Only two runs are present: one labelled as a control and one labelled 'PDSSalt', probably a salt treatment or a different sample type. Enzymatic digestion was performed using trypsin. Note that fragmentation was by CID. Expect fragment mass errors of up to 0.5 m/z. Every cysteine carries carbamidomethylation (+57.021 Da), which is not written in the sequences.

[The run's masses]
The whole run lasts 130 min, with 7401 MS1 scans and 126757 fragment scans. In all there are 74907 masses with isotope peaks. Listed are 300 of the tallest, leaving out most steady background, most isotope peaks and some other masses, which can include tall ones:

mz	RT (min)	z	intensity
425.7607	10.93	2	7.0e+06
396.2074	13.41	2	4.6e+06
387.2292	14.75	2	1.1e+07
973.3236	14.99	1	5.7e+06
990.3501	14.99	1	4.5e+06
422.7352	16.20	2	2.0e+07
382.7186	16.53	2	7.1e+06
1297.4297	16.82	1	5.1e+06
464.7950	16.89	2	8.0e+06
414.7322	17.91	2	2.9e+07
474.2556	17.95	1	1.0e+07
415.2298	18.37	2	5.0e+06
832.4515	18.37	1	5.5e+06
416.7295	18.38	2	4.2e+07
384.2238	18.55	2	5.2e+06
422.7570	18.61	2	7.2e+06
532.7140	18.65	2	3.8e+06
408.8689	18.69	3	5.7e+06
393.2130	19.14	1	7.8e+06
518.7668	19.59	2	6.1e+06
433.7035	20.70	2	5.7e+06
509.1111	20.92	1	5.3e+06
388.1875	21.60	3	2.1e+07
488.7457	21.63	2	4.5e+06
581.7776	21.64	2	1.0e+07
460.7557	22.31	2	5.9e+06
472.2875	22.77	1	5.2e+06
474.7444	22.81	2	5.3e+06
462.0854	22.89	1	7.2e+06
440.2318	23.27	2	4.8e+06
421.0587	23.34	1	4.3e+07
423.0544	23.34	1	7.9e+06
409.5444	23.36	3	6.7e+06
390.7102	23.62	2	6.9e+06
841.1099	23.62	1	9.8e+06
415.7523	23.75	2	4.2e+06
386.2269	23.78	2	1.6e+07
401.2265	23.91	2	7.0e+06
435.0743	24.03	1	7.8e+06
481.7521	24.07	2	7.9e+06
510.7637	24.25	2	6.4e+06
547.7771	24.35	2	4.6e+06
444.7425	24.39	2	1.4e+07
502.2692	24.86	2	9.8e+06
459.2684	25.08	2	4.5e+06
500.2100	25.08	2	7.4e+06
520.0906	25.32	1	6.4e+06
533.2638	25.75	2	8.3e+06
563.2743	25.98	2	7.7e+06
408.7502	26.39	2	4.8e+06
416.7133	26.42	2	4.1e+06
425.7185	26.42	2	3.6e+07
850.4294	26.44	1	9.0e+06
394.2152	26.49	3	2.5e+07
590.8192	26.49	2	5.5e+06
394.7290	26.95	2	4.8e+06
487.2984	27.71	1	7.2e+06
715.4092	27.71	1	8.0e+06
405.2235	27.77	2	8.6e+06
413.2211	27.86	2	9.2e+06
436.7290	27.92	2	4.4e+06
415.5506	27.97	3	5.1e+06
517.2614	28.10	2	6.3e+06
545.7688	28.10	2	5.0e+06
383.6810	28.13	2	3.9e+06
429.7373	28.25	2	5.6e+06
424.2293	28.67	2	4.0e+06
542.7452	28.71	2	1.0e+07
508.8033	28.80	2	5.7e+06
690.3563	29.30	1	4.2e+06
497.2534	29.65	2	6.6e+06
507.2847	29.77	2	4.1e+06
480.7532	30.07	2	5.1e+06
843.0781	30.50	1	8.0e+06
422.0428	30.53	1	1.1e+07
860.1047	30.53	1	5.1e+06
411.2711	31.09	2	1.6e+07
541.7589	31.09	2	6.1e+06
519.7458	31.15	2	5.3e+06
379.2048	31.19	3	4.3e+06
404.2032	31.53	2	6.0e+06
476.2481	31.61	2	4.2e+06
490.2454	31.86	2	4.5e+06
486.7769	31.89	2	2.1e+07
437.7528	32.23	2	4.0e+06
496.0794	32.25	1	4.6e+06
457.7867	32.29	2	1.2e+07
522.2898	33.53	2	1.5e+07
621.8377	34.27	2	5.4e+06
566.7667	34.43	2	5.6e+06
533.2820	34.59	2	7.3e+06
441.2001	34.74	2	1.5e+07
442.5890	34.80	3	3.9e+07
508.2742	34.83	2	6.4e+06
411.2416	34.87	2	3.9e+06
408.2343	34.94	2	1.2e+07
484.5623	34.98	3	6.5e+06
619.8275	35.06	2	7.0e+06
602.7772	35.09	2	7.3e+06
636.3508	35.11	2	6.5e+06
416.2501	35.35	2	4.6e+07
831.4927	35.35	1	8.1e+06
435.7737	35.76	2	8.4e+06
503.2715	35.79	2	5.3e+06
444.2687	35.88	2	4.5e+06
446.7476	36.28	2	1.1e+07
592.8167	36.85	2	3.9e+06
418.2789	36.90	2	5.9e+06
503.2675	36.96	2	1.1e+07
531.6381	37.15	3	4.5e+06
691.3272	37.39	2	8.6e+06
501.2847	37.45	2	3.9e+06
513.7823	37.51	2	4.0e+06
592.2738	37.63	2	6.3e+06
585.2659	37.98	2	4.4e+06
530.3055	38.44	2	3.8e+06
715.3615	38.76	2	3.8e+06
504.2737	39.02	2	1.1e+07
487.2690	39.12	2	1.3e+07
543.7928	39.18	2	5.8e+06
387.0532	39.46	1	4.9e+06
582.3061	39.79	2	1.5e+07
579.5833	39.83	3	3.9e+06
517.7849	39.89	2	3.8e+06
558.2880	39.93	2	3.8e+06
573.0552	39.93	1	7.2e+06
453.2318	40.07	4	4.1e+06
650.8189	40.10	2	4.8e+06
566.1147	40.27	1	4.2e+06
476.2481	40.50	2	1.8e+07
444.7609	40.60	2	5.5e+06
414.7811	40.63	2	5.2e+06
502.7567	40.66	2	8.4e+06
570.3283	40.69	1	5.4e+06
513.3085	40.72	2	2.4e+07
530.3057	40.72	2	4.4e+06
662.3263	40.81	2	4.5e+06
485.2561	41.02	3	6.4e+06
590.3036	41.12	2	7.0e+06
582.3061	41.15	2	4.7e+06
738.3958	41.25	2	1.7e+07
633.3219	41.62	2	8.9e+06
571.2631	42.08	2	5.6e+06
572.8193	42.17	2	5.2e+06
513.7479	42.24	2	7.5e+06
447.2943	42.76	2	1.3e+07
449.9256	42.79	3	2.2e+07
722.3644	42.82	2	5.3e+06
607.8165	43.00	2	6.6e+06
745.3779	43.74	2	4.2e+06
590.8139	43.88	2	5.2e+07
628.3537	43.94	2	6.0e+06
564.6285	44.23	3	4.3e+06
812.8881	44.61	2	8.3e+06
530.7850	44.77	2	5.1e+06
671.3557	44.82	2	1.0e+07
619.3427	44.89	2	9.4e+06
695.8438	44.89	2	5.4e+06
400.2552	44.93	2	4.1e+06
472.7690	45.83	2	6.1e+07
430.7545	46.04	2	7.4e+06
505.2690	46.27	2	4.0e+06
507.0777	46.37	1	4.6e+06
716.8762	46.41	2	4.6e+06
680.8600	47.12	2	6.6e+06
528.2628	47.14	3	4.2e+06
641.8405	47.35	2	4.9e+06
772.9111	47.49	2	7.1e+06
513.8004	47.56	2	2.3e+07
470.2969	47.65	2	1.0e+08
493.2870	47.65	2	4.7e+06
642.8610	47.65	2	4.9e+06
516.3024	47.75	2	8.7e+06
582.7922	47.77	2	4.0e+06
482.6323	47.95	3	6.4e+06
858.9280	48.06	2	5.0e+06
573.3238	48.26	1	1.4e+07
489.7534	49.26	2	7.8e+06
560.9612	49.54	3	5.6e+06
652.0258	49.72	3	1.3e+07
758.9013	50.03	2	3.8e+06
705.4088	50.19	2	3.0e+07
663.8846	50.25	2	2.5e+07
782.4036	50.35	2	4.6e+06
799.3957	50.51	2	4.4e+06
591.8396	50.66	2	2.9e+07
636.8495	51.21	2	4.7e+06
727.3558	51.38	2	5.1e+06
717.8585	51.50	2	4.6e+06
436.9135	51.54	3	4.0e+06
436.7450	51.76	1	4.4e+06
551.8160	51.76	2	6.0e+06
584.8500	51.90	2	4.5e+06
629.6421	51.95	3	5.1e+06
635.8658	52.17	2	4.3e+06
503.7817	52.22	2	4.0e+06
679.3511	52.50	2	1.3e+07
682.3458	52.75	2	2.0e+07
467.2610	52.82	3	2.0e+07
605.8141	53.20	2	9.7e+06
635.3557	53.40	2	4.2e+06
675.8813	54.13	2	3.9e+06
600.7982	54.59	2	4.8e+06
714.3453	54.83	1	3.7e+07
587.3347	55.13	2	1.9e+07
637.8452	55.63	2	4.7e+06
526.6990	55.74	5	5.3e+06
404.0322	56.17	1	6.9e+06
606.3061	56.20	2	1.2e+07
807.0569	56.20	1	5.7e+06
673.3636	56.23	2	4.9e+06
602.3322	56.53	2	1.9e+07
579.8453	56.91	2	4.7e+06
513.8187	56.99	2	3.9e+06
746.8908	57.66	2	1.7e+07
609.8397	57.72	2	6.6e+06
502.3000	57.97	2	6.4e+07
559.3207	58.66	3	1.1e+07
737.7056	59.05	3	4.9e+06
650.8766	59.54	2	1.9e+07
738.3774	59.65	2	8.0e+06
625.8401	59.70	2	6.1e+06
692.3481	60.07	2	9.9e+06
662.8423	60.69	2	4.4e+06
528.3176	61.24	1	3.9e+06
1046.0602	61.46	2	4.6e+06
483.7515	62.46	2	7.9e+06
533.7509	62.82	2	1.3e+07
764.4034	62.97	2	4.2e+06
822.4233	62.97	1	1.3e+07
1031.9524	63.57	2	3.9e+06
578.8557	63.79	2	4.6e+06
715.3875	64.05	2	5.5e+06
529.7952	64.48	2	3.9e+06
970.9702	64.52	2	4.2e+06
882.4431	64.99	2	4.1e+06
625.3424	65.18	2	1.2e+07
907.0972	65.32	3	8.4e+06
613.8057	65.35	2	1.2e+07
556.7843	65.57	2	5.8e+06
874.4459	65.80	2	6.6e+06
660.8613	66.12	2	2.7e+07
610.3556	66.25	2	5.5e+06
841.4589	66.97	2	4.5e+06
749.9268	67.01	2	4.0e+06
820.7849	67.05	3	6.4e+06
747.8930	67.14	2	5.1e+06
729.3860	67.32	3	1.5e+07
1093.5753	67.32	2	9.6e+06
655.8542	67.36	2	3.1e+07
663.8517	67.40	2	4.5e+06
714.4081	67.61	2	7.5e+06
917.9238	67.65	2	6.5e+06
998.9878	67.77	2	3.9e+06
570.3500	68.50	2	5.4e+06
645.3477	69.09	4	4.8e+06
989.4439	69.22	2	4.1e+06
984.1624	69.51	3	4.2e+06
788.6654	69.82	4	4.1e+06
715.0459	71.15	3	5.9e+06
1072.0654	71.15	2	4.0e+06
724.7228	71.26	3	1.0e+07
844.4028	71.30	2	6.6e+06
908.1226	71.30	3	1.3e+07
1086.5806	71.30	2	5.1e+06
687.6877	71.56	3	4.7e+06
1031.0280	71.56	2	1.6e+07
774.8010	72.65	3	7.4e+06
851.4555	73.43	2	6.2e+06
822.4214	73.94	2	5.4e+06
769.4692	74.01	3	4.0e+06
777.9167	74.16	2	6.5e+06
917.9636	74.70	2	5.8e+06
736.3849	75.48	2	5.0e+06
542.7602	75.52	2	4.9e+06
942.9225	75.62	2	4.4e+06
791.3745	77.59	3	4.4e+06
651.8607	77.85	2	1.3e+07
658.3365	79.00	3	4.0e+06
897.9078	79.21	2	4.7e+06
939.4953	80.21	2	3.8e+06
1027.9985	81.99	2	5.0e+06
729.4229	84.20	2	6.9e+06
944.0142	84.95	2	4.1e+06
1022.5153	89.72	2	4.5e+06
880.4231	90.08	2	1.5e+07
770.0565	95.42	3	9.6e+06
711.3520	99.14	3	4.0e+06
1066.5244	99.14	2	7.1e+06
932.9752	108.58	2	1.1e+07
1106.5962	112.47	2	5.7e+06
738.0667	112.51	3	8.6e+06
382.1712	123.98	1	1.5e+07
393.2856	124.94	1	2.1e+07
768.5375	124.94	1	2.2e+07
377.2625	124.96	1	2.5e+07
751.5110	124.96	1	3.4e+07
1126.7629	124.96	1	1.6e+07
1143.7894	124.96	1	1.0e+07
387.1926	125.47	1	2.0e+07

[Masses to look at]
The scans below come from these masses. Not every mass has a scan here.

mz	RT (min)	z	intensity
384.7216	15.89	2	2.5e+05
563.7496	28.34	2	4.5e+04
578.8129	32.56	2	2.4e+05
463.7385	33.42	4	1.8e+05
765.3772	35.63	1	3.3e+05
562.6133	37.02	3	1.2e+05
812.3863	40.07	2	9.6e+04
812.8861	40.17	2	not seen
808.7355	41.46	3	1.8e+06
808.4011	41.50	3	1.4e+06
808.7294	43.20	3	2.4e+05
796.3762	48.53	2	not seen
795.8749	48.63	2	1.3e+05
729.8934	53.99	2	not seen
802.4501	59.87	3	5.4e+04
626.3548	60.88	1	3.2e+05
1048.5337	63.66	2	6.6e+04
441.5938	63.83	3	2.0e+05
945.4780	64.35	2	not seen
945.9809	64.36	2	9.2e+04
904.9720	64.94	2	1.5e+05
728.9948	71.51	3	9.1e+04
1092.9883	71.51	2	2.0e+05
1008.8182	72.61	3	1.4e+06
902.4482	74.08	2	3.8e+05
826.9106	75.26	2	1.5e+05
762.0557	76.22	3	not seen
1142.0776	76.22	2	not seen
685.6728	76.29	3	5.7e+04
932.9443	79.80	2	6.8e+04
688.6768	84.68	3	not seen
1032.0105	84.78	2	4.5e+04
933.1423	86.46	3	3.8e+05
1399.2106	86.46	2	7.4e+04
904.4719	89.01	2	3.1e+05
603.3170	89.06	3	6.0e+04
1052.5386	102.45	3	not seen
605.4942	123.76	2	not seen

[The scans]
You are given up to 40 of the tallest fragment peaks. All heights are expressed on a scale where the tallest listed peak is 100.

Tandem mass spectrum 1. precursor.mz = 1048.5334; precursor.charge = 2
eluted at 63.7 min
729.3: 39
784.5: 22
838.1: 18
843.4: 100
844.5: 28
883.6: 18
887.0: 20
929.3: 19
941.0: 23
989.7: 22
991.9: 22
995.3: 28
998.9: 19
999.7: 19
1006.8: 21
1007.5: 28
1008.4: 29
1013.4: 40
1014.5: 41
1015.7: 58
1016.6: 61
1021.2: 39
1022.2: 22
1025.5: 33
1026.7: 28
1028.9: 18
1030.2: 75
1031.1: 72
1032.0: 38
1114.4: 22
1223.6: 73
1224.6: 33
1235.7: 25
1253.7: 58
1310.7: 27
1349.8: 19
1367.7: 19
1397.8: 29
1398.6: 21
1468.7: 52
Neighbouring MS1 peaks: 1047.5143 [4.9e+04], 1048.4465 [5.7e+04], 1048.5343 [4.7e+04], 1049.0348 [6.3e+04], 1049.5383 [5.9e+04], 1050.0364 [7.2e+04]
Interpreted peaks:
- 729.3: y(7)
- 843.4: y(8) +N
- 1013.4: y(10) +GI
- 1223.6: y(12) +PL
- 1310.7: y(13) +S
- 1397.8: y(14) +S
- 1468.7: y(15) +A
- 1253.7: b(13)
- 1367.7: b(14) +N
- 1235.7: b(13)-18
- 1349.8: b(14)-18
- 844.5: y(8) isotope
- 1224.6: y(12) isotope
- 1398.6: y(14) isotope
Assignment: SIENAIASSPLGINPTPDGSR, probability 0.90

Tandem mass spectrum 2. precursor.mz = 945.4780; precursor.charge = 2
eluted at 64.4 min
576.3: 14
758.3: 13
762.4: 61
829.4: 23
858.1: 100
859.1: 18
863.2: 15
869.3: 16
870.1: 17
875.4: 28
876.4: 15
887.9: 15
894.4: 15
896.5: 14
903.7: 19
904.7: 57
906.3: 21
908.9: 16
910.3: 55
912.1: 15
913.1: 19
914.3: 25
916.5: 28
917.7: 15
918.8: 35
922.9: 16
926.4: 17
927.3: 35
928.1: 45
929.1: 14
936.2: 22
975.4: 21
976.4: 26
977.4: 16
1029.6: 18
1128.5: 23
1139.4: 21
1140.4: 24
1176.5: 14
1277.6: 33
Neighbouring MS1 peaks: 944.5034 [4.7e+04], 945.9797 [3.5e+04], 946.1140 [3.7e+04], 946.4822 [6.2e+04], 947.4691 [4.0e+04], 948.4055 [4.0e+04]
Interpreted peaks:
- 576.3: y(5)
- 762.4: y(7) +GE
- 875.4: y(8) +I
- 1176.5: y(11) +DSV
- 1277.6: y(12) +T
- 829.4: b(8)
- 916.5: b(9) +S
- 1128.5: b(11) +VI
- 876.4: y(8) isotope
- 917.7: b(9) isotope
Assignment: VLDADVTDSVIGEGCVIK, probability 0.90

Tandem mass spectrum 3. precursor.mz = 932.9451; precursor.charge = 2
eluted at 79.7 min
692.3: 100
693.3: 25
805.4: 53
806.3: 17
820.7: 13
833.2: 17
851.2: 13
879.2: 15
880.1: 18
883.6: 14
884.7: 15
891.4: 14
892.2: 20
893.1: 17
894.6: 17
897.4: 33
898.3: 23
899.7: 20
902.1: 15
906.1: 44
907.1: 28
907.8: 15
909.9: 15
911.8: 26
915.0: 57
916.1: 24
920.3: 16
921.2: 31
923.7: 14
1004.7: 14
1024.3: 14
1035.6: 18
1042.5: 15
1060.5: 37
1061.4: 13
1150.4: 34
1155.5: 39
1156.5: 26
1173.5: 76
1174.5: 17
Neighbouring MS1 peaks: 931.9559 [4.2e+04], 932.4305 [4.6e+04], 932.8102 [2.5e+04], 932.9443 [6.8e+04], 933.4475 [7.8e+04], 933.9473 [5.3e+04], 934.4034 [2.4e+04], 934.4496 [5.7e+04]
Interpreted peaks:
- 692.3: y(5)
- 805.4: y(6) +I
- 1150.4: y(9) +DTE
- 1060.5: b(10)
- 1173.5: b(11) +I
- 1042.5: b(10)-18
- 693.3: y(5) isotope
- 806.3: y(6) isotope
- 1061.4: b(10) isotope
- 1174.5: b(11) isotope
Assignment: VNSLTSIDTEIPYSYY, probability 0.90

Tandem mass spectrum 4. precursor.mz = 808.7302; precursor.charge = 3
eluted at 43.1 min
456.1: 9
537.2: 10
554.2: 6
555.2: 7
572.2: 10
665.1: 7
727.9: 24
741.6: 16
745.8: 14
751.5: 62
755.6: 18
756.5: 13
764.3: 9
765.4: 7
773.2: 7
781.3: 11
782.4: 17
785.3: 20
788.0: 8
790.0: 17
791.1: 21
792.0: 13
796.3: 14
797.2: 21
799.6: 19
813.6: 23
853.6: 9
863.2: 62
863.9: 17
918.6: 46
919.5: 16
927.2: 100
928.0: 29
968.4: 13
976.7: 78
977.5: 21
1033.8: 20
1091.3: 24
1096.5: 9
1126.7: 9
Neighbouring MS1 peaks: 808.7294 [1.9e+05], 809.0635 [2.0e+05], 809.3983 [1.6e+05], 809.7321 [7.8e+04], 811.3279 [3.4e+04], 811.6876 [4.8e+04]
Interpreted peaks:
- 853.6: y(8)
- 968.4: y(9) +D
- 1096.5: y(10) +Q
- 741.6: y(14)^2+
- 785.3: y(15)^2+ +S
- 813.6: y(16)^2+ +G
- 863.2: y(17)^2+ +V
- 927.2: y(18)^2+ +Q
- 976.7: y(19)^2+ +V
- 1033.8: y(20)^2+ +N
- 1091.3: y(21)^2+ +N[+0.9840]
- 727.9: y(21)^3+
- 1126.7: y(22)^2+ +A
- 751.5: y(22)^3+
- 790.0: y(23)^3+ +D
- 572.2: b(6)
- 665.1: b(14)^2+
- 456.1: b(5)-17
- 554.2: b(6)-18
- 555.2: b(6)-17
- 781.3: b(8)-18
Assignment: GDAN[+0.9840]NVQVGSGTNIQDNSVVHVAK, probability 0.55 or GDANN[+0.9840]VQVGSGTNIQDNSVVHVAK, probability 0.40

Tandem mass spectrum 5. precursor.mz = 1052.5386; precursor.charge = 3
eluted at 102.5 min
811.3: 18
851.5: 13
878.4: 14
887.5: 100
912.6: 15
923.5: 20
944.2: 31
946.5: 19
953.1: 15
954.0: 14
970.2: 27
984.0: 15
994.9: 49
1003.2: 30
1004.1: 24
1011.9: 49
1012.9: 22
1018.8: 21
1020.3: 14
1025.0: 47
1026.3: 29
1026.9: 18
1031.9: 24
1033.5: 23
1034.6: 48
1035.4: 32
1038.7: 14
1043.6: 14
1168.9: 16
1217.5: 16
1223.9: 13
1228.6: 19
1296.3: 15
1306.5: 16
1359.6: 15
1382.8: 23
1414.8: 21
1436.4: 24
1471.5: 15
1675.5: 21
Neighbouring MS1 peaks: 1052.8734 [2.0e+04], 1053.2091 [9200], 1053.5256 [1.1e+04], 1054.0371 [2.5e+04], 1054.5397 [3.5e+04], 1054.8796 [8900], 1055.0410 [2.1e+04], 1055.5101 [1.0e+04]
Interpreted peaks: no assignments
Assignment: no confident match

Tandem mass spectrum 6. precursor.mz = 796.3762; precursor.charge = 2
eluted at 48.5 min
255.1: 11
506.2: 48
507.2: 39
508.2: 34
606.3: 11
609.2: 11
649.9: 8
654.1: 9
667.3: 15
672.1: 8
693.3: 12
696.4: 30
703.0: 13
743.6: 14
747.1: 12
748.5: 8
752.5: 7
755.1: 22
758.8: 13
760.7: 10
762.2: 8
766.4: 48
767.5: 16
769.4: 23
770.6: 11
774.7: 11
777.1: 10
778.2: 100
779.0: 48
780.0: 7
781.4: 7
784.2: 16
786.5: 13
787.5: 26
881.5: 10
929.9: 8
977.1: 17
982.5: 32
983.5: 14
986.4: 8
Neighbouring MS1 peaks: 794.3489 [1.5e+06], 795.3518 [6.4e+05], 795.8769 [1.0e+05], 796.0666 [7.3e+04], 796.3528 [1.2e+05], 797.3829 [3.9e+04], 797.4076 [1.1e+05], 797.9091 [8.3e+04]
Interpreted peaks:
- 606.3: y(5)
- 693.3: y(6) +S
- 982.5: y(9) +STT
- 609.2: b(5)
- 696.4: b(6) +S
- 881.5: b(8)-17
- 983.5: y(9) isotope
Assignment: FAENFSTTSSCVIK at M+1, probability 0.50

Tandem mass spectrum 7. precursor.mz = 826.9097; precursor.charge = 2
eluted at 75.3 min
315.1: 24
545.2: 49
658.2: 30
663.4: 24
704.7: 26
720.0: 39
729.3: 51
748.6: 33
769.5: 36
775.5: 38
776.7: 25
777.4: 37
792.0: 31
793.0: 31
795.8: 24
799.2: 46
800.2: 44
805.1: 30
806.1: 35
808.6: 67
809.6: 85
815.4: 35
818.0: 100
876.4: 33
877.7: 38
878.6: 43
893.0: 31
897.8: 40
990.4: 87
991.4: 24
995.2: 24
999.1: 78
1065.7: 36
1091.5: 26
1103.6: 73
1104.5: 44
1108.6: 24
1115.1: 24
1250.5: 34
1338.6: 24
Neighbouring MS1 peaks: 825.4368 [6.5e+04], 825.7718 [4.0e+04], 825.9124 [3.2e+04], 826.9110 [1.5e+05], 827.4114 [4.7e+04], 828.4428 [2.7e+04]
Interpreted peaks:
- 315.1: y(3) +PAK
- 545.2: y(5) +DD
- 658.2: y(6) +I
- 729.3: y(7) +A
- 876.4: y(8) +F
- 990.4: y(9) +N
- 1103.6: y(10) +L
- 1250.5: y(11) +F
- 720.0: y(13)^2+ +TS
- 663.4: b(6)
- 777.4: b(7) +N
- 1108.6: b(10) +FAI
- 1338.6: b(12) +DD
- 1091.5: b(10)-17
- 818.0: prec-18^2+
- 991.4: y(9) isotope
- 1104.5: y(10) isotope
Assignment: VDTSFLNFAIDDPAK, probability 0.99

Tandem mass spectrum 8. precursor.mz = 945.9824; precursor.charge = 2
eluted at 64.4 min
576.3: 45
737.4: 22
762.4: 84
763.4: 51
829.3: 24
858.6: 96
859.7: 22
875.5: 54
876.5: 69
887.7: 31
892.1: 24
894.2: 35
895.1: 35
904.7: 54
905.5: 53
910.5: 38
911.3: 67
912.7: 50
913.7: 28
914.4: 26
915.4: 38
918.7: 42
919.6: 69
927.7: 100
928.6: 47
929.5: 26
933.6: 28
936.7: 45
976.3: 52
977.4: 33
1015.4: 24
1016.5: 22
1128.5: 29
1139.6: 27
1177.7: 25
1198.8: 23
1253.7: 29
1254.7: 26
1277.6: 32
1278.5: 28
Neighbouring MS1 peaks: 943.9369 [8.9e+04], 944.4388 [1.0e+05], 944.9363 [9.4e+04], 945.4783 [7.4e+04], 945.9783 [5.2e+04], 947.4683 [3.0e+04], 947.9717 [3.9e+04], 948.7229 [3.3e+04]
Interpreted peaks:
- 576.3: y(5)
- 762.4: y(7) +GE
- 875.5: y(8) +I
- 1277.6: y(12)
- 829.3: b(8)
- 1015.4: b(10) +SV
- 1128.5: b(11) +I
- 737.4: y(14)-18^2+
- 936.7: prec-18^2+
- 763.4: y(7) isotope
- 1278.5: y(12) isotope
Assignment: VLDADVTDSVIGEGCVIK at M+1, probability 0.75

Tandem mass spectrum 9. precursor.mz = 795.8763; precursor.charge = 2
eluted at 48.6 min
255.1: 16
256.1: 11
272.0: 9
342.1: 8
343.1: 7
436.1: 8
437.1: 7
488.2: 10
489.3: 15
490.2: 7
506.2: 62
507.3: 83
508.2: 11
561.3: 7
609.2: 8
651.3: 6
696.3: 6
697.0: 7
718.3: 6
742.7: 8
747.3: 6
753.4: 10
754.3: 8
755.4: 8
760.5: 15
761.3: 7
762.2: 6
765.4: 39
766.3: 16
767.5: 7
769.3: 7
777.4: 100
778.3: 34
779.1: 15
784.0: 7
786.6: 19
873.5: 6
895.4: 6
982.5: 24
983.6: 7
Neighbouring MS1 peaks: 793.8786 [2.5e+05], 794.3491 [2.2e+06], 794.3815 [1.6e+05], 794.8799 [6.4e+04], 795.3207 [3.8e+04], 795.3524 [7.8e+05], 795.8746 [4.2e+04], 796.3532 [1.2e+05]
Interpreted peaks:
- 895.4: y(8)
- 982.5: y(9) +S
- 609.2: b(5)
- 696.3: b(6) +S
- 342.1: y(3)-17
- 777.4: y(7)-17
- 769.3: a(7)
- 778.3: y(7)-17 isotope
- 983.6: y(9) isotope
Assignment: FAENFSTTSSCVIK, probability 0.60

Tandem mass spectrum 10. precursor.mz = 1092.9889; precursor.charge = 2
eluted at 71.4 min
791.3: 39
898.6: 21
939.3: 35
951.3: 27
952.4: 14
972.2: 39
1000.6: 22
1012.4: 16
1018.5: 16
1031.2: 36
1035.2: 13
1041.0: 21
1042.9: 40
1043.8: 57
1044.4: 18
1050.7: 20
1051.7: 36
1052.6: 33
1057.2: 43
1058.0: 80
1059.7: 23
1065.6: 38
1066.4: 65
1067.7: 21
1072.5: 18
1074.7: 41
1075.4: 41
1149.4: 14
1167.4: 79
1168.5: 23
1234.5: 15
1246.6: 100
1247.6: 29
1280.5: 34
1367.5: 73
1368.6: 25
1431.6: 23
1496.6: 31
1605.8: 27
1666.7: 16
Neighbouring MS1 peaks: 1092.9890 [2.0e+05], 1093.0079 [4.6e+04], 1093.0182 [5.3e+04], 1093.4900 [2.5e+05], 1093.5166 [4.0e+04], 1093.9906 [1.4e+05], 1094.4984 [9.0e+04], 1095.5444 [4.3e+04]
Interpreted peaks:
- 791.3: y(9)
- 951.3: y(10) +C
- 1066.4: y(11) +D
- 1167.4: y(12) +T
- 1280.5: y(13) +L
- 1367.5: y(14) +S
- 1496.6: y(15) +E
- 1666.7: y(17) +GL
- 898.6: y(18)^2+ +E
- 972.2: y(19)^2+ +F
- 1018.5: b(9)
- 1234.5: b(11) +TD
- 1149.4: y(12)-18
- 1000.6: b(9)-18
- 952.4: y(10) isotope
- 1168.5: y(12) isotope
- 1368.6: y(14) isotope
Assignment: ELFEGLESLTDCGGGDGTTAR, probability 0.99

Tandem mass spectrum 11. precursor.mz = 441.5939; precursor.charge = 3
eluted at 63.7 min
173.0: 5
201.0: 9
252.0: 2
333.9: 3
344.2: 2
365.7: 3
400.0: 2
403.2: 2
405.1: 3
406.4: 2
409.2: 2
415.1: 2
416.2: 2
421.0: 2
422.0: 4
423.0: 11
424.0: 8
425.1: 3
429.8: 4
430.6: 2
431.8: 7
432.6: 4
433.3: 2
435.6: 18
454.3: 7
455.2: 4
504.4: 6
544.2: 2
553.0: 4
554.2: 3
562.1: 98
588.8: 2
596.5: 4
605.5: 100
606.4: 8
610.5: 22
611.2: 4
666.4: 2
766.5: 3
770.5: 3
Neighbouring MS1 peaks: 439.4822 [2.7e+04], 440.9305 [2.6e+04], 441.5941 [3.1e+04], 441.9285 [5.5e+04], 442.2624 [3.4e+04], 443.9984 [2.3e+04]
Interpreted peaks:
- 454.3: y(4)
- 666.4: y(6) +LV
- 333.9: y(6)^2+
- 504.4: y(9)^2+ +VLE
- 562.1: y(10)^2+ +D
- 605.5: y(11)^2+ +S
- 201.0: b(2) +LS
- 415.1: b(4) +DV
- 770.5: b(7) +LEL
- 588.8: b(11)^2+
- 173.0: a(2)
Assignment: LSDVLELVGIHK, probability 0.99

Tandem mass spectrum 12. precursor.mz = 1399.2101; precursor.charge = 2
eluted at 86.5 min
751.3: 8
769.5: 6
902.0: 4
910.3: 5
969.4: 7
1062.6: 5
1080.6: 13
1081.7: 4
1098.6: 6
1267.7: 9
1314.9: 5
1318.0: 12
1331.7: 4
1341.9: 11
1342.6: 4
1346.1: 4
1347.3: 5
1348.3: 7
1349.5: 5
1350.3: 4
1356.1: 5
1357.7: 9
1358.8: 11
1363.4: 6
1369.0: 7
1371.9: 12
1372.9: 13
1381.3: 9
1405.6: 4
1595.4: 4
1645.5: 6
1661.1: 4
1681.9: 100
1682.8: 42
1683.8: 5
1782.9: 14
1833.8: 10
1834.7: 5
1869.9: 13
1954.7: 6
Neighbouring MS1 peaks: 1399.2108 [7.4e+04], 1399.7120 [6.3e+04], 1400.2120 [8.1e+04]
Interpreted peaks:
- 969.4: y(9)
- 1358.8: y(12) +FLE
- 1681.9: y(15) +PPE
- 1782.9: y(16) +T
- 1869.9: y(17) +S
- 1080.6: y(10)-18
- 1682.8: y(15) isotope
Assignment: VTALTLSELSTPPEFLESTGGLYDTR, probability 0.90

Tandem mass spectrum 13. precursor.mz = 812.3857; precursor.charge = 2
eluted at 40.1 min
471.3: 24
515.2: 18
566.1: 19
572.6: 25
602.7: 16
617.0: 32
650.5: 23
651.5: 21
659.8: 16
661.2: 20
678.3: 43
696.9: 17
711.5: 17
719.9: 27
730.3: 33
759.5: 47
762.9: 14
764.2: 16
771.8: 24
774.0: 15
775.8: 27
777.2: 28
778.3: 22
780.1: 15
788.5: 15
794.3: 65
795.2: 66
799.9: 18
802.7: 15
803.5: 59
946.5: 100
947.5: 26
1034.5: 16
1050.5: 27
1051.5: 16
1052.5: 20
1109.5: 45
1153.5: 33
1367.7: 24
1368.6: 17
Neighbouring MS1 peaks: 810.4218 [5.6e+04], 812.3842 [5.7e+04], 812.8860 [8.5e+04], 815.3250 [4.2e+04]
Interpreted peaks:
- 471.3: y(4)
- 946.5: y(8)
- 1109.5: y(9) +Y
- 1367.7: y(11) +EE
- 719.9: y(12)^2+ +A
- 515.2: b(5)
- 678.3: b(6) +Y
- 1052.5: b(9) +PYN
- 1153.5: b(10) +T
- 661.2: b(6)-17
- 1034.5: b(9)-18
- 803.5: prec-18^2+
- 947.5: y(8) isotope
- 1368.6: y(11) isotope
Assignment: NAAEEYPYNTPINK, probability 0.99

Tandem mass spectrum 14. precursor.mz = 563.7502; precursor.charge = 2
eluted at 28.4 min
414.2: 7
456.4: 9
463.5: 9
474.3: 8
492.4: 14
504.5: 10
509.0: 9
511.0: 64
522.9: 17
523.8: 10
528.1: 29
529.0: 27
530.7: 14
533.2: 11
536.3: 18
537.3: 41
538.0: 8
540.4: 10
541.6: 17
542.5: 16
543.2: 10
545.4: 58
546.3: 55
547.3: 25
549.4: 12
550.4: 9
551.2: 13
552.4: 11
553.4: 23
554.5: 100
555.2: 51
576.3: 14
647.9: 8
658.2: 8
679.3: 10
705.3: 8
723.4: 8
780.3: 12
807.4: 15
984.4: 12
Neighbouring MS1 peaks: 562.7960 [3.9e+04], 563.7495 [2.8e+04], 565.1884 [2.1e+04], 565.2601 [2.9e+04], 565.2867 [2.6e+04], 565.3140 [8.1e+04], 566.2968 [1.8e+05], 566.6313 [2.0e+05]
Interpreted peaks:
- 576.3: y(6)
- 551.2: b(6)
- 533.2: b(6)-18
- 723.4: y(7) or b(8)
- 780.3: y(8) or b(9)
- 554.5: prec-18^2+
Assignment: MGGTGFTAGDGR, probability 0.90

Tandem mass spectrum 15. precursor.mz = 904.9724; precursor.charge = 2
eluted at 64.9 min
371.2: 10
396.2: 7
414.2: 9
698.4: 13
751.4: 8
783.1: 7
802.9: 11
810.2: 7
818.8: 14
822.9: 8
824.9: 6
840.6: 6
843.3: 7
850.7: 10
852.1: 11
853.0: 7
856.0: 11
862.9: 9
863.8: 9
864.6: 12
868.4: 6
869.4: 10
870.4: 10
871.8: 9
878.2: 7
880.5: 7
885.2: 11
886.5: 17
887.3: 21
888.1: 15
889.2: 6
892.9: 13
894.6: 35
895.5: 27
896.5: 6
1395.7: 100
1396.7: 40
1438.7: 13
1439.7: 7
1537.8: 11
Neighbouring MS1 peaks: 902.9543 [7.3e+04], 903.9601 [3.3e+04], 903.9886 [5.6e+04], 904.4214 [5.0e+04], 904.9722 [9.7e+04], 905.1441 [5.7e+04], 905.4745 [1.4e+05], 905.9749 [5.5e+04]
Interpreted peaks:
- 371.2: y(3) +VPR
- 840.6: y(8)
- 1395.7: y(13)
- 698.4: y(13)^2+
- 818.8: y(16)^2+ +AGI
- 414.2: b(5)
- 1438.7: b(15)
- 1537.8: b(16) +V
- 396.2: b(5)-18
- 1396.7: y(13) isotope
- 1439.7: b(15) isotope
Assignment: TAAGIPDDLDGDVVVVPR, probability 0.90

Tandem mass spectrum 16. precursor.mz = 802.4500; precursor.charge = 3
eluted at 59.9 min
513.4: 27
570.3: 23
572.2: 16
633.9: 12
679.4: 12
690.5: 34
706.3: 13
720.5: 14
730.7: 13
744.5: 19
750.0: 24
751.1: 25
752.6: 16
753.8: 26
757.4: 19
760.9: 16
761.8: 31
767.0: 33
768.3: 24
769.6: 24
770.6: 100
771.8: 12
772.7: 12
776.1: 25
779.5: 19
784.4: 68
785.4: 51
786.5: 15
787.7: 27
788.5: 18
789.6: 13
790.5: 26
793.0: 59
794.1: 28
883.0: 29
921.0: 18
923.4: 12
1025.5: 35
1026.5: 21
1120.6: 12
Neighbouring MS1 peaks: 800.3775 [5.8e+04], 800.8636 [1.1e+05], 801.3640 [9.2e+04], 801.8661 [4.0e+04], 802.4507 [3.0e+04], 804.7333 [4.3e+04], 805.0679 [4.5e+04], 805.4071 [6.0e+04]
Interpreted peaks: no assignments
Assignment: none found

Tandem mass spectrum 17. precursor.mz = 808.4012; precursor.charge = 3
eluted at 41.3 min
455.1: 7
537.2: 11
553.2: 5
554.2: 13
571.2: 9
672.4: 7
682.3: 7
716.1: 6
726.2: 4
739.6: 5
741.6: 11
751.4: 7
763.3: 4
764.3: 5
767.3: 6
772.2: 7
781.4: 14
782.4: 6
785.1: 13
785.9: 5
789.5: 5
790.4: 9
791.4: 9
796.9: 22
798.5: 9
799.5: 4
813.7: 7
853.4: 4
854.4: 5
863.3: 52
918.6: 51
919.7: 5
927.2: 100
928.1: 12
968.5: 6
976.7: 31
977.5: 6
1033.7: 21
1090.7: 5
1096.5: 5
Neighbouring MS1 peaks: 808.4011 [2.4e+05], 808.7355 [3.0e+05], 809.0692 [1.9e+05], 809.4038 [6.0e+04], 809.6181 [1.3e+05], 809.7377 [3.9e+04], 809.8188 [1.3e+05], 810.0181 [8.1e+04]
Interpreted peaks:
- 739.6: y(7)
- 853.4: y(8) +N
- 968.5: y(9) +D
- 1096.5: y(10) +Q
- 741.6: y(14)^2+
- 785.1: y(15)^2+ +S
- 863.3: y(17)^2+ +VG
- 927.2: y(18)^2+ +Q
- 976.7: y(19)^2+ +V
- 1033.7: y(20)^2+ +N
- 1090.7: y(21)^2+ +N
- 571.2: b(6)
- 798.5: b(8) +QV
- 455.1: b(5)-17
- 554.2: b(6)-17
- 682.3: b(7)-17
- 781.4: b(8)-17
- 782.4: b(8)-17 isotope
- 799.5: b(8) isotope
Assignment: GDANNVQVGSGTNIQDNSVVHVAK, probability 0.99

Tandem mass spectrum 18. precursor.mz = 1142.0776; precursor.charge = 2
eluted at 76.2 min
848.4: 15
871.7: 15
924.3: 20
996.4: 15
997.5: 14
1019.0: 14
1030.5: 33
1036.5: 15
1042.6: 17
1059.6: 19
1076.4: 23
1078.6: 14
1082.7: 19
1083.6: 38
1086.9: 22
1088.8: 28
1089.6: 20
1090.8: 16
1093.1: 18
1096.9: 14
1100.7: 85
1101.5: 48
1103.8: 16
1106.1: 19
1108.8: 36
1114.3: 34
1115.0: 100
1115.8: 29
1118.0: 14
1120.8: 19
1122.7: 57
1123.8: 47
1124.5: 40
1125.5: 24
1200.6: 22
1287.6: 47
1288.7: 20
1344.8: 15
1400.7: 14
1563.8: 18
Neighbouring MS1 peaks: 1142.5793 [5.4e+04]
Interpreted peaks:
- 1030.5: y(10)
- 1200.6: y(12) +GL
- 1287.6: y(13) +S
- 1400.7: y(14) +I
- 1563.8: y(15) +Y
- 996.4: b(8)
- 1083.6: b(9) +S
- 1288.7: y(13) isotope
Assignment: YDEALQYISGLEANQAGLTVK, probability 0.90

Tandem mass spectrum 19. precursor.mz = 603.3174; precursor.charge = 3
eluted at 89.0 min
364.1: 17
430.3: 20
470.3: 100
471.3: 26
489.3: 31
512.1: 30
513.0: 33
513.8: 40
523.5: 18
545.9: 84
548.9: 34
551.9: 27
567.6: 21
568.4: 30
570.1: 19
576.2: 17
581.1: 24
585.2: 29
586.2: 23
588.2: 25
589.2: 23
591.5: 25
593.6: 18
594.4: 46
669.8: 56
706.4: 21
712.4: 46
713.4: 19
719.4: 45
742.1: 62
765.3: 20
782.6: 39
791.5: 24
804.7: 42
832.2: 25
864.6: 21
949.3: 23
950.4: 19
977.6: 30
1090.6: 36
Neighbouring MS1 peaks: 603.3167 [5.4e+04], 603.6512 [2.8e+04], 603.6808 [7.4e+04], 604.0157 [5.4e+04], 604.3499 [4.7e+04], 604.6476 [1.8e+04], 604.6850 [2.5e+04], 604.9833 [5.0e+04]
Interpreted peaks:
- 470.3: y(4)
- 712.4: y(6) +LE
- 430.3: y(7)^2+ +F
- 523.5: y(8)^2+ +W
- 551.9: y(9)^2+ +G
- 804.7: y(13)^2+
- 706.4: b(6)
- 949.3: b(8) +GW
- 548.9: b(9)^2+ +F
- 669.8: b(11)^2+ +LE
- 576.2: b(5)-17
- 471.3: y(4) isotope
- 713.4: y(6) isotope
Assignment: SIDYNLGWFLEPVVR, probability 0.99

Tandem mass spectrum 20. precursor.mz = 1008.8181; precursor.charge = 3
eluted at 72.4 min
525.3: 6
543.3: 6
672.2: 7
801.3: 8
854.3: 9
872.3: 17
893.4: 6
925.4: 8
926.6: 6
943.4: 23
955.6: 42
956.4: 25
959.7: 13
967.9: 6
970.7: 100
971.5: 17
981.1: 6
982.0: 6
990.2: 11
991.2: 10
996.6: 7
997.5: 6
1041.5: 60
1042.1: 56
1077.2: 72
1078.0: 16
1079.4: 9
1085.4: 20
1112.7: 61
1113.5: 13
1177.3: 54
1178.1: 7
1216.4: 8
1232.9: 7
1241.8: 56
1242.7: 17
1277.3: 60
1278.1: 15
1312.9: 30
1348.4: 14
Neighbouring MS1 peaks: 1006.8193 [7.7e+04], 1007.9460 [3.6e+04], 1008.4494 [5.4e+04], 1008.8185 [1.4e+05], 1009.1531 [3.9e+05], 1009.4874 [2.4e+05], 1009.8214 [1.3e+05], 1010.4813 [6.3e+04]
Interpreted peaks:
- 893.4: y(8)
- 1079.4: y(10) +AD
- 1216.4: y(11) +H
- 970.7: y(18)^2+
- 1041.5: y(20)^2+ +AA
- 1077.2: y(21)^2+ +A
- 1112.7: y(22)^2+ +A
- 1177.3: y(23)^2+ +E
- 1241.8: y(24)^2+ +E
- 1277.3: y(25)^2+ +A
- 1312.9: y(26)^2+ +A
- 1348.4: y(27)^2+ +A
- 543.3: b(6)
- 672.2: b(7) +E
- 801.3: b(8) +E
- 872.3: b(9) +A
- 943.4: b(10) +A
- 1085.4: b(12) +AA
- 525.3: b(6)-18
- 854.3: b(9)-18
- 925.4: b(10)-18
Assignment: EEAAAAEEAAAAPEAVLTLHADNFDDAIAK, probability 0.90

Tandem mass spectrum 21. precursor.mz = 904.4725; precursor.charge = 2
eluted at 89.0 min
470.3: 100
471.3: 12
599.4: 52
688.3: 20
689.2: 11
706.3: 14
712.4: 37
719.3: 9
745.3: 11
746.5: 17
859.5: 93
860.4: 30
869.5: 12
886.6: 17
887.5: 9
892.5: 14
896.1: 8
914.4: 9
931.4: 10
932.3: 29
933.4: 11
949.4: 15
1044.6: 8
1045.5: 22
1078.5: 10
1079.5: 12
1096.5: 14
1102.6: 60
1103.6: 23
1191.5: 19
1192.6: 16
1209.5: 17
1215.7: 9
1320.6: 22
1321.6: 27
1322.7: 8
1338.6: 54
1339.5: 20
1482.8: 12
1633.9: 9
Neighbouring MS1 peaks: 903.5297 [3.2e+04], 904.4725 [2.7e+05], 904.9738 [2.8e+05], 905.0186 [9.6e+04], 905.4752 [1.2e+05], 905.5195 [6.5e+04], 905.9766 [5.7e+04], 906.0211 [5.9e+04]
Same neutral mass as scan 19, at another charge and at about the same time. Recurring here: that scan's b(6), b(8), y(4) and y(6).
Interpreted peaks:
- 470.3: y(4)
- 599.4: y(5) +E
- 712.4: y(6) +L
- 859.5: y(7) +F
- 1045.5: y(8) +W
- 1102.6: y(9) +G
- 1215.7: y(10) +L
- 706.3: b(6)
- 949.4: b(8) +GW
- 1096.5: b(9) +F
- 1209.5: b(10) +L
- 1338.6: b(11) +E
- 1633.9: b(14) +PVV
- 688.3: b(6)-18
- 745.3: b(7)-18
- 931.4: b(8)-18
- 932.3: b(8)-17
- 1078.5: b(9)-18
- 1079.5: b(9)-17
- 1191.5: b(10)-18
- 1320.6: b(11)-18
- 1321.6: b(11)-17
- 471.3: y(4) isotope
- 860.4: y(7) isotope
- 933.4: b(8)-17 isotope
- 1103.6: y(9) isotope
- 1322.7: b(11)-17 isotope
- 1339.5: b(11) isotope
Assignment: SIDYNLGWFLEPVVR, probability 0.99

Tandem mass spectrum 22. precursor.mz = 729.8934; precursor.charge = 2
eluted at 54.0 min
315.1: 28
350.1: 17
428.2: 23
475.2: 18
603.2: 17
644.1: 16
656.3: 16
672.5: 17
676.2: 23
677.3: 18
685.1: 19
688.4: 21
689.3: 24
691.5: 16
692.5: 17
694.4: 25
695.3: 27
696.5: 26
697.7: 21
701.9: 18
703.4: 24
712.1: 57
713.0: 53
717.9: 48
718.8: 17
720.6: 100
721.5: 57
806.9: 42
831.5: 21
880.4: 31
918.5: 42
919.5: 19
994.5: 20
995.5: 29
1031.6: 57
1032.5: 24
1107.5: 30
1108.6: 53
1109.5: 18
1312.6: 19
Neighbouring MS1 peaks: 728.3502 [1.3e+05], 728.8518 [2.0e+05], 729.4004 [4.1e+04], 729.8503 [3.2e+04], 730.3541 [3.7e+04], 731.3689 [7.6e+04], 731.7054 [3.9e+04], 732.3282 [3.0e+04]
Interpreted peaks:
- 475.2: y(4)
- 603.2: y(5) +Q
- 831.5: y(7) +DL
- 918.5: y(8) +S
- 1031.6: y(9) +L
- 315.1: b(3) +NEA
- 428.2: b(4) +I
- 1312.6: b(12)
- 720.6: prec-18^2+
- 919.5: y(8) isotope
- 1032.5: y(9) isotope
Assignment: NEAILSDLQTQVK, probability 0.99

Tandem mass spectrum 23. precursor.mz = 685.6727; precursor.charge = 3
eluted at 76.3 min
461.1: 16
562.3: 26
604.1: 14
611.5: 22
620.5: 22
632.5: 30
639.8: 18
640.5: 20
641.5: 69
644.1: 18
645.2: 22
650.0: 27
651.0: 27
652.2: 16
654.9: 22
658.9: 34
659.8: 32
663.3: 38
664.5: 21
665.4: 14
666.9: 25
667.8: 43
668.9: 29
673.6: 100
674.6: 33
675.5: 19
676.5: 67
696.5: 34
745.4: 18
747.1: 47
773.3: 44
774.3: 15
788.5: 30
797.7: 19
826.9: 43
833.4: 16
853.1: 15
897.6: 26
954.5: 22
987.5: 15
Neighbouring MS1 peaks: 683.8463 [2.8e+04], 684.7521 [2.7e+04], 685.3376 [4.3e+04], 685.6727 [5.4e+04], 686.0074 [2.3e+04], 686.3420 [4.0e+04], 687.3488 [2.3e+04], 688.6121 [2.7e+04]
Interpreted peaks:
- 461.1: y(4)
- 562.3: y(5) +T
- 663.3: y(6) +T
- 833.4: y(8) +GL
- 641.5: y(12)^2+
- 773.3: b(6)
- 611.5: b(10)^2+
- 639.8: b(11)^2+ +G
- 696.5: b(12)^2+ +L
- 747.1: b(13)^2+ +T
- 797.7: b(14)^2+ +T
- 897.6: b(16)^2+ +EA
- 954.5: b(17)^2+ +N
- 645.2: y(6)-18
- 788.5: b(14)-18^2+
- 853.1: b(15)-18^2+
- 745.4: a(6)
- 774.3: b(6) isotope
Assignment: HYDPLFPFGFGLTTEANK at M+1, probability 0.85

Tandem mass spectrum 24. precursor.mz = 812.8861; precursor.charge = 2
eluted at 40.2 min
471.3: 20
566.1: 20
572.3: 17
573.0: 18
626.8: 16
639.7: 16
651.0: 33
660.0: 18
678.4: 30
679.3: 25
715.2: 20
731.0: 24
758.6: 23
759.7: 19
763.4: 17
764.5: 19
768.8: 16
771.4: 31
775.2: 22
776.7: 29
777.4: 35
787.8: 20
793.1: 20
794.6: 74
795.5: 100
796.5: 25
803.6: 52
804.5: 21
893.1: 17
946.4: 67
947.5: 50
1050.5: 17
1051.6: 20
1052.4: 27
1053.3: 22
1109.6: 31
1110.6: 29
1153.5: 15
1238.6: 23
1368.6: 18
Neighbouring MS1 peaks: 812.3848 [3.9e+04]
Interpreted peaks:
- 471.3: y(4)
- 572.3: y(5) +T
- 946.4: y(8) +PYN
- 1109.6: y(9) +Y
- 1238.6: y(10) +E
- 678.4: b(6)
- 1052.4: b(9) +PYN
- 1153.5: b(10) +T
- 803.6: prec-18^2+
- 947.5: y(8) isotope
- 1053.3: b(9) isotope
Assignment: NAAEEYPYNTPINK at M+1, probability 0.90

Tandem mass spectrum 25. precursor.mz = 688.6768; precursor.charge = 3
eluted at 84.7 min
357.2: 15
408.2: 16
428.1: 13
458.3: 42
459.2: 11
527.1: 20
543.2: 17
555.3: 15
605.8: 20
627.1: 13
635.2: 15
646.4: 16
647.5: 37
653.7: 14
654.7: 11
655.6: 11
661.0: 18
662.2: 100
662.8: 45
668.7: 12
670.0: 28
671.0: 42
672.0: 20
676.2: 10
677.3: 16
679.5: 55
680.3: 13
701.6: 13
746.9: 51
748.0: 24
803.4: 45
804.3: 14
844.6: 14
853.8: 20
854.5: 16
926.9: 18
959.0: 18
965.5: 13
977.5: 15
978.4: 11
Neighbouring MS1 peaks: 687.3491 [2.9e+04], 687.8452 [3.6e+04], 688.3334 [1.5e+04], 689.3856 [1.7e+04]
Interpreted peaks:
- 357.2: y(3) +PIK
- 458.3: y(4) +T
- 543.2: y(9)^2+
- 647.5: b(10)^2+
- 746.9: b(12)^2+ +QA
- 803.4: b(13)^2+ +L
- 853.8: b(14)^2+ +T
- 459.2: y(4) isotope
Assignment: FEELCADLWEQALTPIK at M+1, probability 0.85

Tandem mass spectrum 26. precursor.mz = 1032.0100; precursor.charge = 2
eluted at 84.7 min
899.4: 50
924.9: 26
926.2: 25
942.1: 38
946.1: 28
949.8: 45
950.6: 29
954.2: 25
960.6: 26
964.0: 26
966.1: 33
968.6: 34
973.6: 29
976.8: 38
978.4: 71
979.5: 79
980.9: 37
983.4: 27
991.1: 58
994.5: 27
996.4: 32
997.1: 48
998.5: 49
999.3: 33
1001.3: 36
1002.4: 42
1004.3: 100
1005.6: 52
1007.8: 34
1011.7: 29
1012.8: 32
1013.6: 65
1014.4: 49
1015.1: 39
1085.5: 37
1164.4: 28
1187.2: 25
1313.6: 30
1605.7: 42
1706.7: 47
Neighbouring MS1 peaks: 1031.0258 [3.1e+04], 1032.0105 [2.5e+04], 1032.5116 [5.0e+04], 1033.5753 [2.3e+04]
Interpreted peaks:
- 899.4: y(8)
- 1085.5: y(9) +W
- 1313.6: y(11) +DL
- 978.4: b(8)
- 1164.4: b(9) +W
- 1605.7: b(13)
- 1706.7: b(14) +T
Assignment: FEELCADLWEQALTPIK, probability 0.90

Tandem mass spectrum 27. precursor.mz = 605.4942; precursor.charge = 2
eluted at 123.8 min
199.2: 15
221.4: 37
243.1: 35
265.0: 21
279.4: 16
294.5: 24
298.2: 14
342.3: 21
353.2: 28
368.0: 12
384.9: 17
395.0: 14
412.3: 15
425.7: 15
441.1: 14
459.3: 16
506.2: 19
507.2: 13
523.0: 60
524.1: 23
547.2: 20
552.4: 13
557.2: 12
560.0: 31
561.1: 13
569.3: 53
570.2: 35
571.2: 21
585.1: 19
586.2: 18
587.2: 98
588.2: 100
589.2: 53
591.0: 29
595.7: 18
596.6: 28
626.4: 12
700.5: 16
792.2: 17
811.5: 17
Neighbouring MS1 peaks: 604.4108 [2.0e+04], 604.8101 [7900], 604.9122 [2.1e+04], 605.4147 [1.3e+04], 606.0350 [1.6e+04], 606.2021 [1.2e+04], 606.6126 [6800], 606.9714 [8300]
Interpreted peaks: no assignments
Assignment: unidentified

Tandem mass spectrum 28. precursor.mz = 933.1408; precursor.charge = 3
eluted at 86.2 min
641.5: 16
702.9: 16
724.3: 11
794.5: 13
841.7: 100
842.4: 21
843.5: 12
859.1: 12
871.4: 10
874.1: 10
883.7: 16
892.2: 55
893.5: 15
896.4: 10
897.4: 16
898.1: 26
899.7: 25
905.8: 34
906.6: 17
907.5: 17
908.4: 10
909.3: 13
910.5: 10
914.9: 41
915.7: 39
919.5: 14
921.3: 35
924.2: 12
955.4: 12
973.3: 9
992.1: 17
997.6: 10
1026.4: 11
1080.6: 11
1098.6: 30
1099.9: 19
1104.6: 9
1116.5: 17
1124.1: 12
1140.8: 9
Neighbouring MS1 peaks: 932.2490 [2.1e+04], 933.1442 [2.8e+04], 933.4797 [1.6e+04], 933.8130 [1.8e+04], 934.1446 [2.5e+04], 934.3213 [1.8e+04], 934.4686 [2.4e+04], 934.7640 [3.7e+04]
Interpreted peaks:
- 724.3: y(6)
- 841.7: y(15)^2+
- 892.2: y(16)^2+ +T
- 992.1: y(18)^2+ +LS
- 1099.9: y(20)^2+ +SE
- 1116.5: b(11)
- 914.9: b(17)^2+
- 997.6: b(10)-18
- 1098.6: y(10) or b(11)-18
Assignment: VTALTLSELSTPPEFLESTGGLYDTR, probability 0.60

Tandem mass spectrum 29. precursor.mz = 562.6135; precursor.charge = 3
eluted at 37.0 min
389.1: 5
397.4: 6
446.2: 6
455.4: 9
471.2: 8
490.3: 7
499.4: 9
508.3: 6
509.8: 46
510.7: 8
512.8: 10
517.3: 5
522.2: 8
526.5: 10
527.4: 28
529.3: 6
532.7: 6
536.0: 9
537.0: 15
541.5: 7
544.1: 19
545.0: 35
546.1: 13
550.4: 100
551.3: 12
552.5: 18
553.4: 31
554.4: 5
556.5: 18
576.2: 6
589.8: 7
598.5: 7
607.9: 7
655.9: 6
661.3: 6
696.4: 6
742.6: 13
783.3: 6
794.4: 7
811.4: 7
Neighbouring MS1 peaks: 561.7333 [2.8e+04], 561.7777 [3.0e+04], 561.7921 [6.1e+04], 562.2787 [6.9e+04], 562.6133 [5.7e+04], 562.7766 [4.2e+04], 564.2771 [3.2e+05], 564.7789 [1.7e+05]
Interpreted peaks:
- 490.3: y(4)
- 661.3: y(6) +GN
- 607.9: y(11)^2+
- 742.6: y(13)^2+ +LR
- 471.2: b(4)
- 794.4: b(7) +PLL
- 455.4: b(8)^2+ +D
- 512.8: b(9)^2+ +D
- 541.5: b(10)^2+ +G
- 655.9: b(12)^2+ +ND
- 550.4: y(10)-18^2+ or b(5)-18
- 556.5: prec-18^3+
Assignment: SNLRPLLDDGNDEAR at M+1, probability 0.99

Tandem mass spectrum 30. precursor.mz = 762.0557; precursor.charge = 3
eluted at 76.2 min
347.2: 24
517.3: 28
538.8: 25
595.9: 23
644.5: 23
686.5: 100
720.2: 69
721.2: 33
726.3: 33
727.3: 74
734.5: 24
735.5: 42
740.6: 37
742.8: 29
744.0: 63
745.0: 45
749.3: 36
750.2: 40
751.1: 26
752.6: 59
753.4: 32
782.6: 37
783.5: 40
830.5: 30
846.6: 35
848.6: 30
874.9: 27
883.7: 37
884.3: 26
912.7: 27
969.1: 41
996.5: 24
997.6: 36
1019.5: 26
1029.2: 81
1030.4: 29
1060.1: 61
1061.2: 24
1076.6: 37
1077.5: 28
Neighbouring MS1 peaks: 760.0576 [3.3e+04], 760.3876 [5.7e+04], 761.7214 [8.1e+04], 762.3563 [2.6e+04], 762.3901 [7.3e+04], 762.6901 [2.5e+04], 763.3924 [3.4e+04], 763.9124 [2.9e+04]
Interpreted peaks:
- 347.2: y(3) +TVK
- 517.3: y(5) +GL
- 830.5: y(8) +NQA
- 644.5: y(13)^2+
- 782.6: y(15)^2+ +YI
- 846.6: y(16)^2+ +Q
- 720.2: b(6)
- 996.5: b(8) +YI
- 727.3: b(13)^2+
- 848.6: b(15)^2+ +NQ
- 883.7: b(16)^2+ +A
- 912.7: b(17)^2+ +G
- 969.1: b(18)^2+ +L
- 1019.5: b(19)^2+ +T
- 874.9: b(16)-18^2+
- 721.2: b(6) isotope
Assignment: YDEALQYISGLEANQAGLTVK at M+1, probability 0.90

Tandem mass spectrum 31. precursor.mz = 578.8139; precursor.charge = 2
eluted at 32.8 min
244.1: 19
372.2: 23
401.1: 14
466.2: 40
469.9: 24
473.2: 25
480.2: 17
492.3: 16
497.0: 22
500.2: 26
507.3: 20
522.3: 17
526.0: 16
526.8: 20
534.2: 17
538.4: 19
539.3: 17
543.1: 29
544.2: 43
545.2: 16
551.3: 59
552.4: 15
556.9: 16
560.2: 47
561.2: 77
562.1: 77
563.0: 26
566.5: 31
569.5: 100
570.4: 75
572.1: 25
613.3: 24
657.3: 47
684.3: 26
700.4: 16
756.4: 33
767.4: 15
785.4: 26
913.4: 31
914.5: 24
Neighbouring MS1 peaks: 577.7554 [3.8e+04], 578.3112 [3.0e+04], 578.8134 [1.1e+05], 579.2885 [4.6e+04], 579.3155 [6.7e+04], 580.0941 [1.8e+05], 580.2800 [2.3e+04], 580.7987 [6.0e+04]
Interpreted peaks:
- 244.1: y(2) +PK
- 372.2: y(3) +Q
- 473.2: y(4) +T
- 544.2: y(5) +A
- 657.3: y(6) +L
- 756.4: y(7) +V
- 401.1: b(4)
- 500.2: b(5) +V
- 613.3: b(6) +L
- 684.3: b(7) +A
- 785.4: b(8) +T
- 913.4: b(9) +Q
- 767.4: b(8)-18
- 569.5: prec-18^2+
- 545.2: y(5) isotope
Assignment: ADDVVLATQPK, probability 0.99

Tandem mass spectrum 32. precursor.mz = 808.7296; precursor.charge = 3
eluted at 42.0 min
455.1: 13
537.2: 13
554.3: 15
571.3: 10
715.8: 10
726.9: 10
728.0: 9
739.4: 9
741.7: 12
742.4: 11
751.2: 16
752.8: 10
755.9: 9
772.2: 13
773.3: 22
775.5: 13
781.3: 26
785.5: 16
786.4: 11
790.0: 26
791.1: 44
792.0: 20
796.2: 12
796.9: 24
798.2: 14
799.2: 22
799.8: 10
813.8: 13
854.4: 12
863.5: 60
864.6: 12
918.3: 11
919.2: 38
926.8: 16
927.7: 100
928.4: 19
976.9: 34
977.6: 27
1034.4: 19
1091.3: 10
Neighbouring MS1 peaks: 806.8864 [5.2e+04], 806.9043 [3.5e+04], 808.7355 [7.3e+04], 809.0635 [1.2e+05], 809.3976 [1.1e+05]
Against scan 17, the neutral mass is about 0.99 Da heavier. Shared peaks include that scan's b(6), b(8), y(7), y(15)^2+, y(17)^2+ and y(18)^2+.
Interpreted peaks:
- 739.4: y(7)
- 854.4: y(8) +N[+0.9840]
- 785.5: y(15)^2+
- 813.8: y(16)^2+ +G
- 863.5: y(17)^2+ +V
- 927.7: y(18)^2+ +Q
- 1034.4: y(20)^2+ +NV
- 1091.3: y(21)^2+ +N
- 790.0: y(23)^3+ +DA
- 571.3: b(6)
- 798.2: b(8) +QV
- 455.1: b(5)-17
- 781.3: b(8)-17
- 976.9: y(19)^2+ or b(20)-18^2+
Assignment: GDANNVQVGSGTNIQDN[+0.9840]SVVHVAK, probability 0.50 or GDANNVQVGSGTN[+0.9840]IQDNSVVHVAK, probability 0.30 or GDANNVQVGSGTNIQ[+0.9840]DNSVVHVAK, probability 0.05

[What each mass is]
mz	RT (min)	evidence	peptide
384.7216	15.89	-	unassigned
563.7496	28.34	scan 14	MGGTGFTAGDGR
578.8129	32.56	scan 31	ADDVVLATQPK
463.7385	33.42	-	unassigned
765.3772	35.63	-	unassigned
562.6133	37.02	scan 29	SNLRPLLDDGNDEAR at M+1
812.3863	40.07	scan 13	NAAEEYPYNTPINK
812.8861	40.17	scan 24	NAAEEYPYNTPINK at M+1
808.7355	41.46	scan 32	GDANNVQVGSGTNIQDN[+0.9840]SVVHVAK (site uncertain)
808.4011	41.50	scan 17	GDANNVQVGSGTNIQDNSVVHVAK
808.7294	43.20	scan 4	GDAN[+0.9840]NVQVGSGTNIQDNSVVHVAK (site uncertain)
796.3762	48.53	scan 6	FAENFSTTSSCVIK at M+1 (only a guess)
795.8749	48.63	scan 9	FAENFSTTSSCVIK (uncertain)
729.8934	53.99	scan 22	NEAILSDLQTQVK
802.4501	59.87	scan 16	unassigned
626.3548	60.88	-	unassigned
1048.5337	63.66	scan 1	SIENAIASSPLGINPTPDGSR
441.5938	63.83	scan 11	LSDVLELVGIHK
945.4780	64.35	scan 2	VLDADVTDSVIGEGCVIK
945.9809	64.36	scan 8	VLDADVTDSVIGEGCVIK at M+1 (uncertain)
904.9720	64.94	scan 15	TAAGIPDDLDGDVVVVPR
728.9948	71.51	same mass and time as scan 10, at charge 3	ELFEGLESLTDCGGGDGTTAR
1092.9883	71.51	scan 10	ELFEGLESLTDCGGGDGTTAR
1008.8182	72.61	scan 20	EEAAAAEEAAAAPEAVLTLHADNFDDAIAK
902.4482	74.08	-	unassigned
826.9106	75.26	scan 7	VDTSFLNFAIDDPAK
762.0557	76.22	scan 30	YDEALQYISGLEANQAGLTVK at M+1
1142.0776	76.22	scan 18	YDEALQYISGLEANQAGLTVK
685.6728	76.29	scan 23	HYDPLFPFGFGLTTEANK at M+1
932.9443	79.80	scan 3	VNSLTSIDTEIPYSYY
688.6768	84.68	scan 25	FEELCADLWEQALTPIK at M+1
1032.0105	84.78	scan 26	FEELCADLWEQALTPIK
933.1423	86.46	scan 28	VTALTLSELSTPPEFLESTGGLYDTR (uncertain)
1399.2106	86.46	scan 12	VTALTLSELSTPPEFLESTGGLYDTR
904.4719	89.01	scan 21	SIDYNLGWFLEPVVR
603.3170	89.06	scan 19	SIDYNLGWFLEPVVR
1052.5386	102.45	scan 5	unassigned
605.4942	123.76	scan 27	unassigned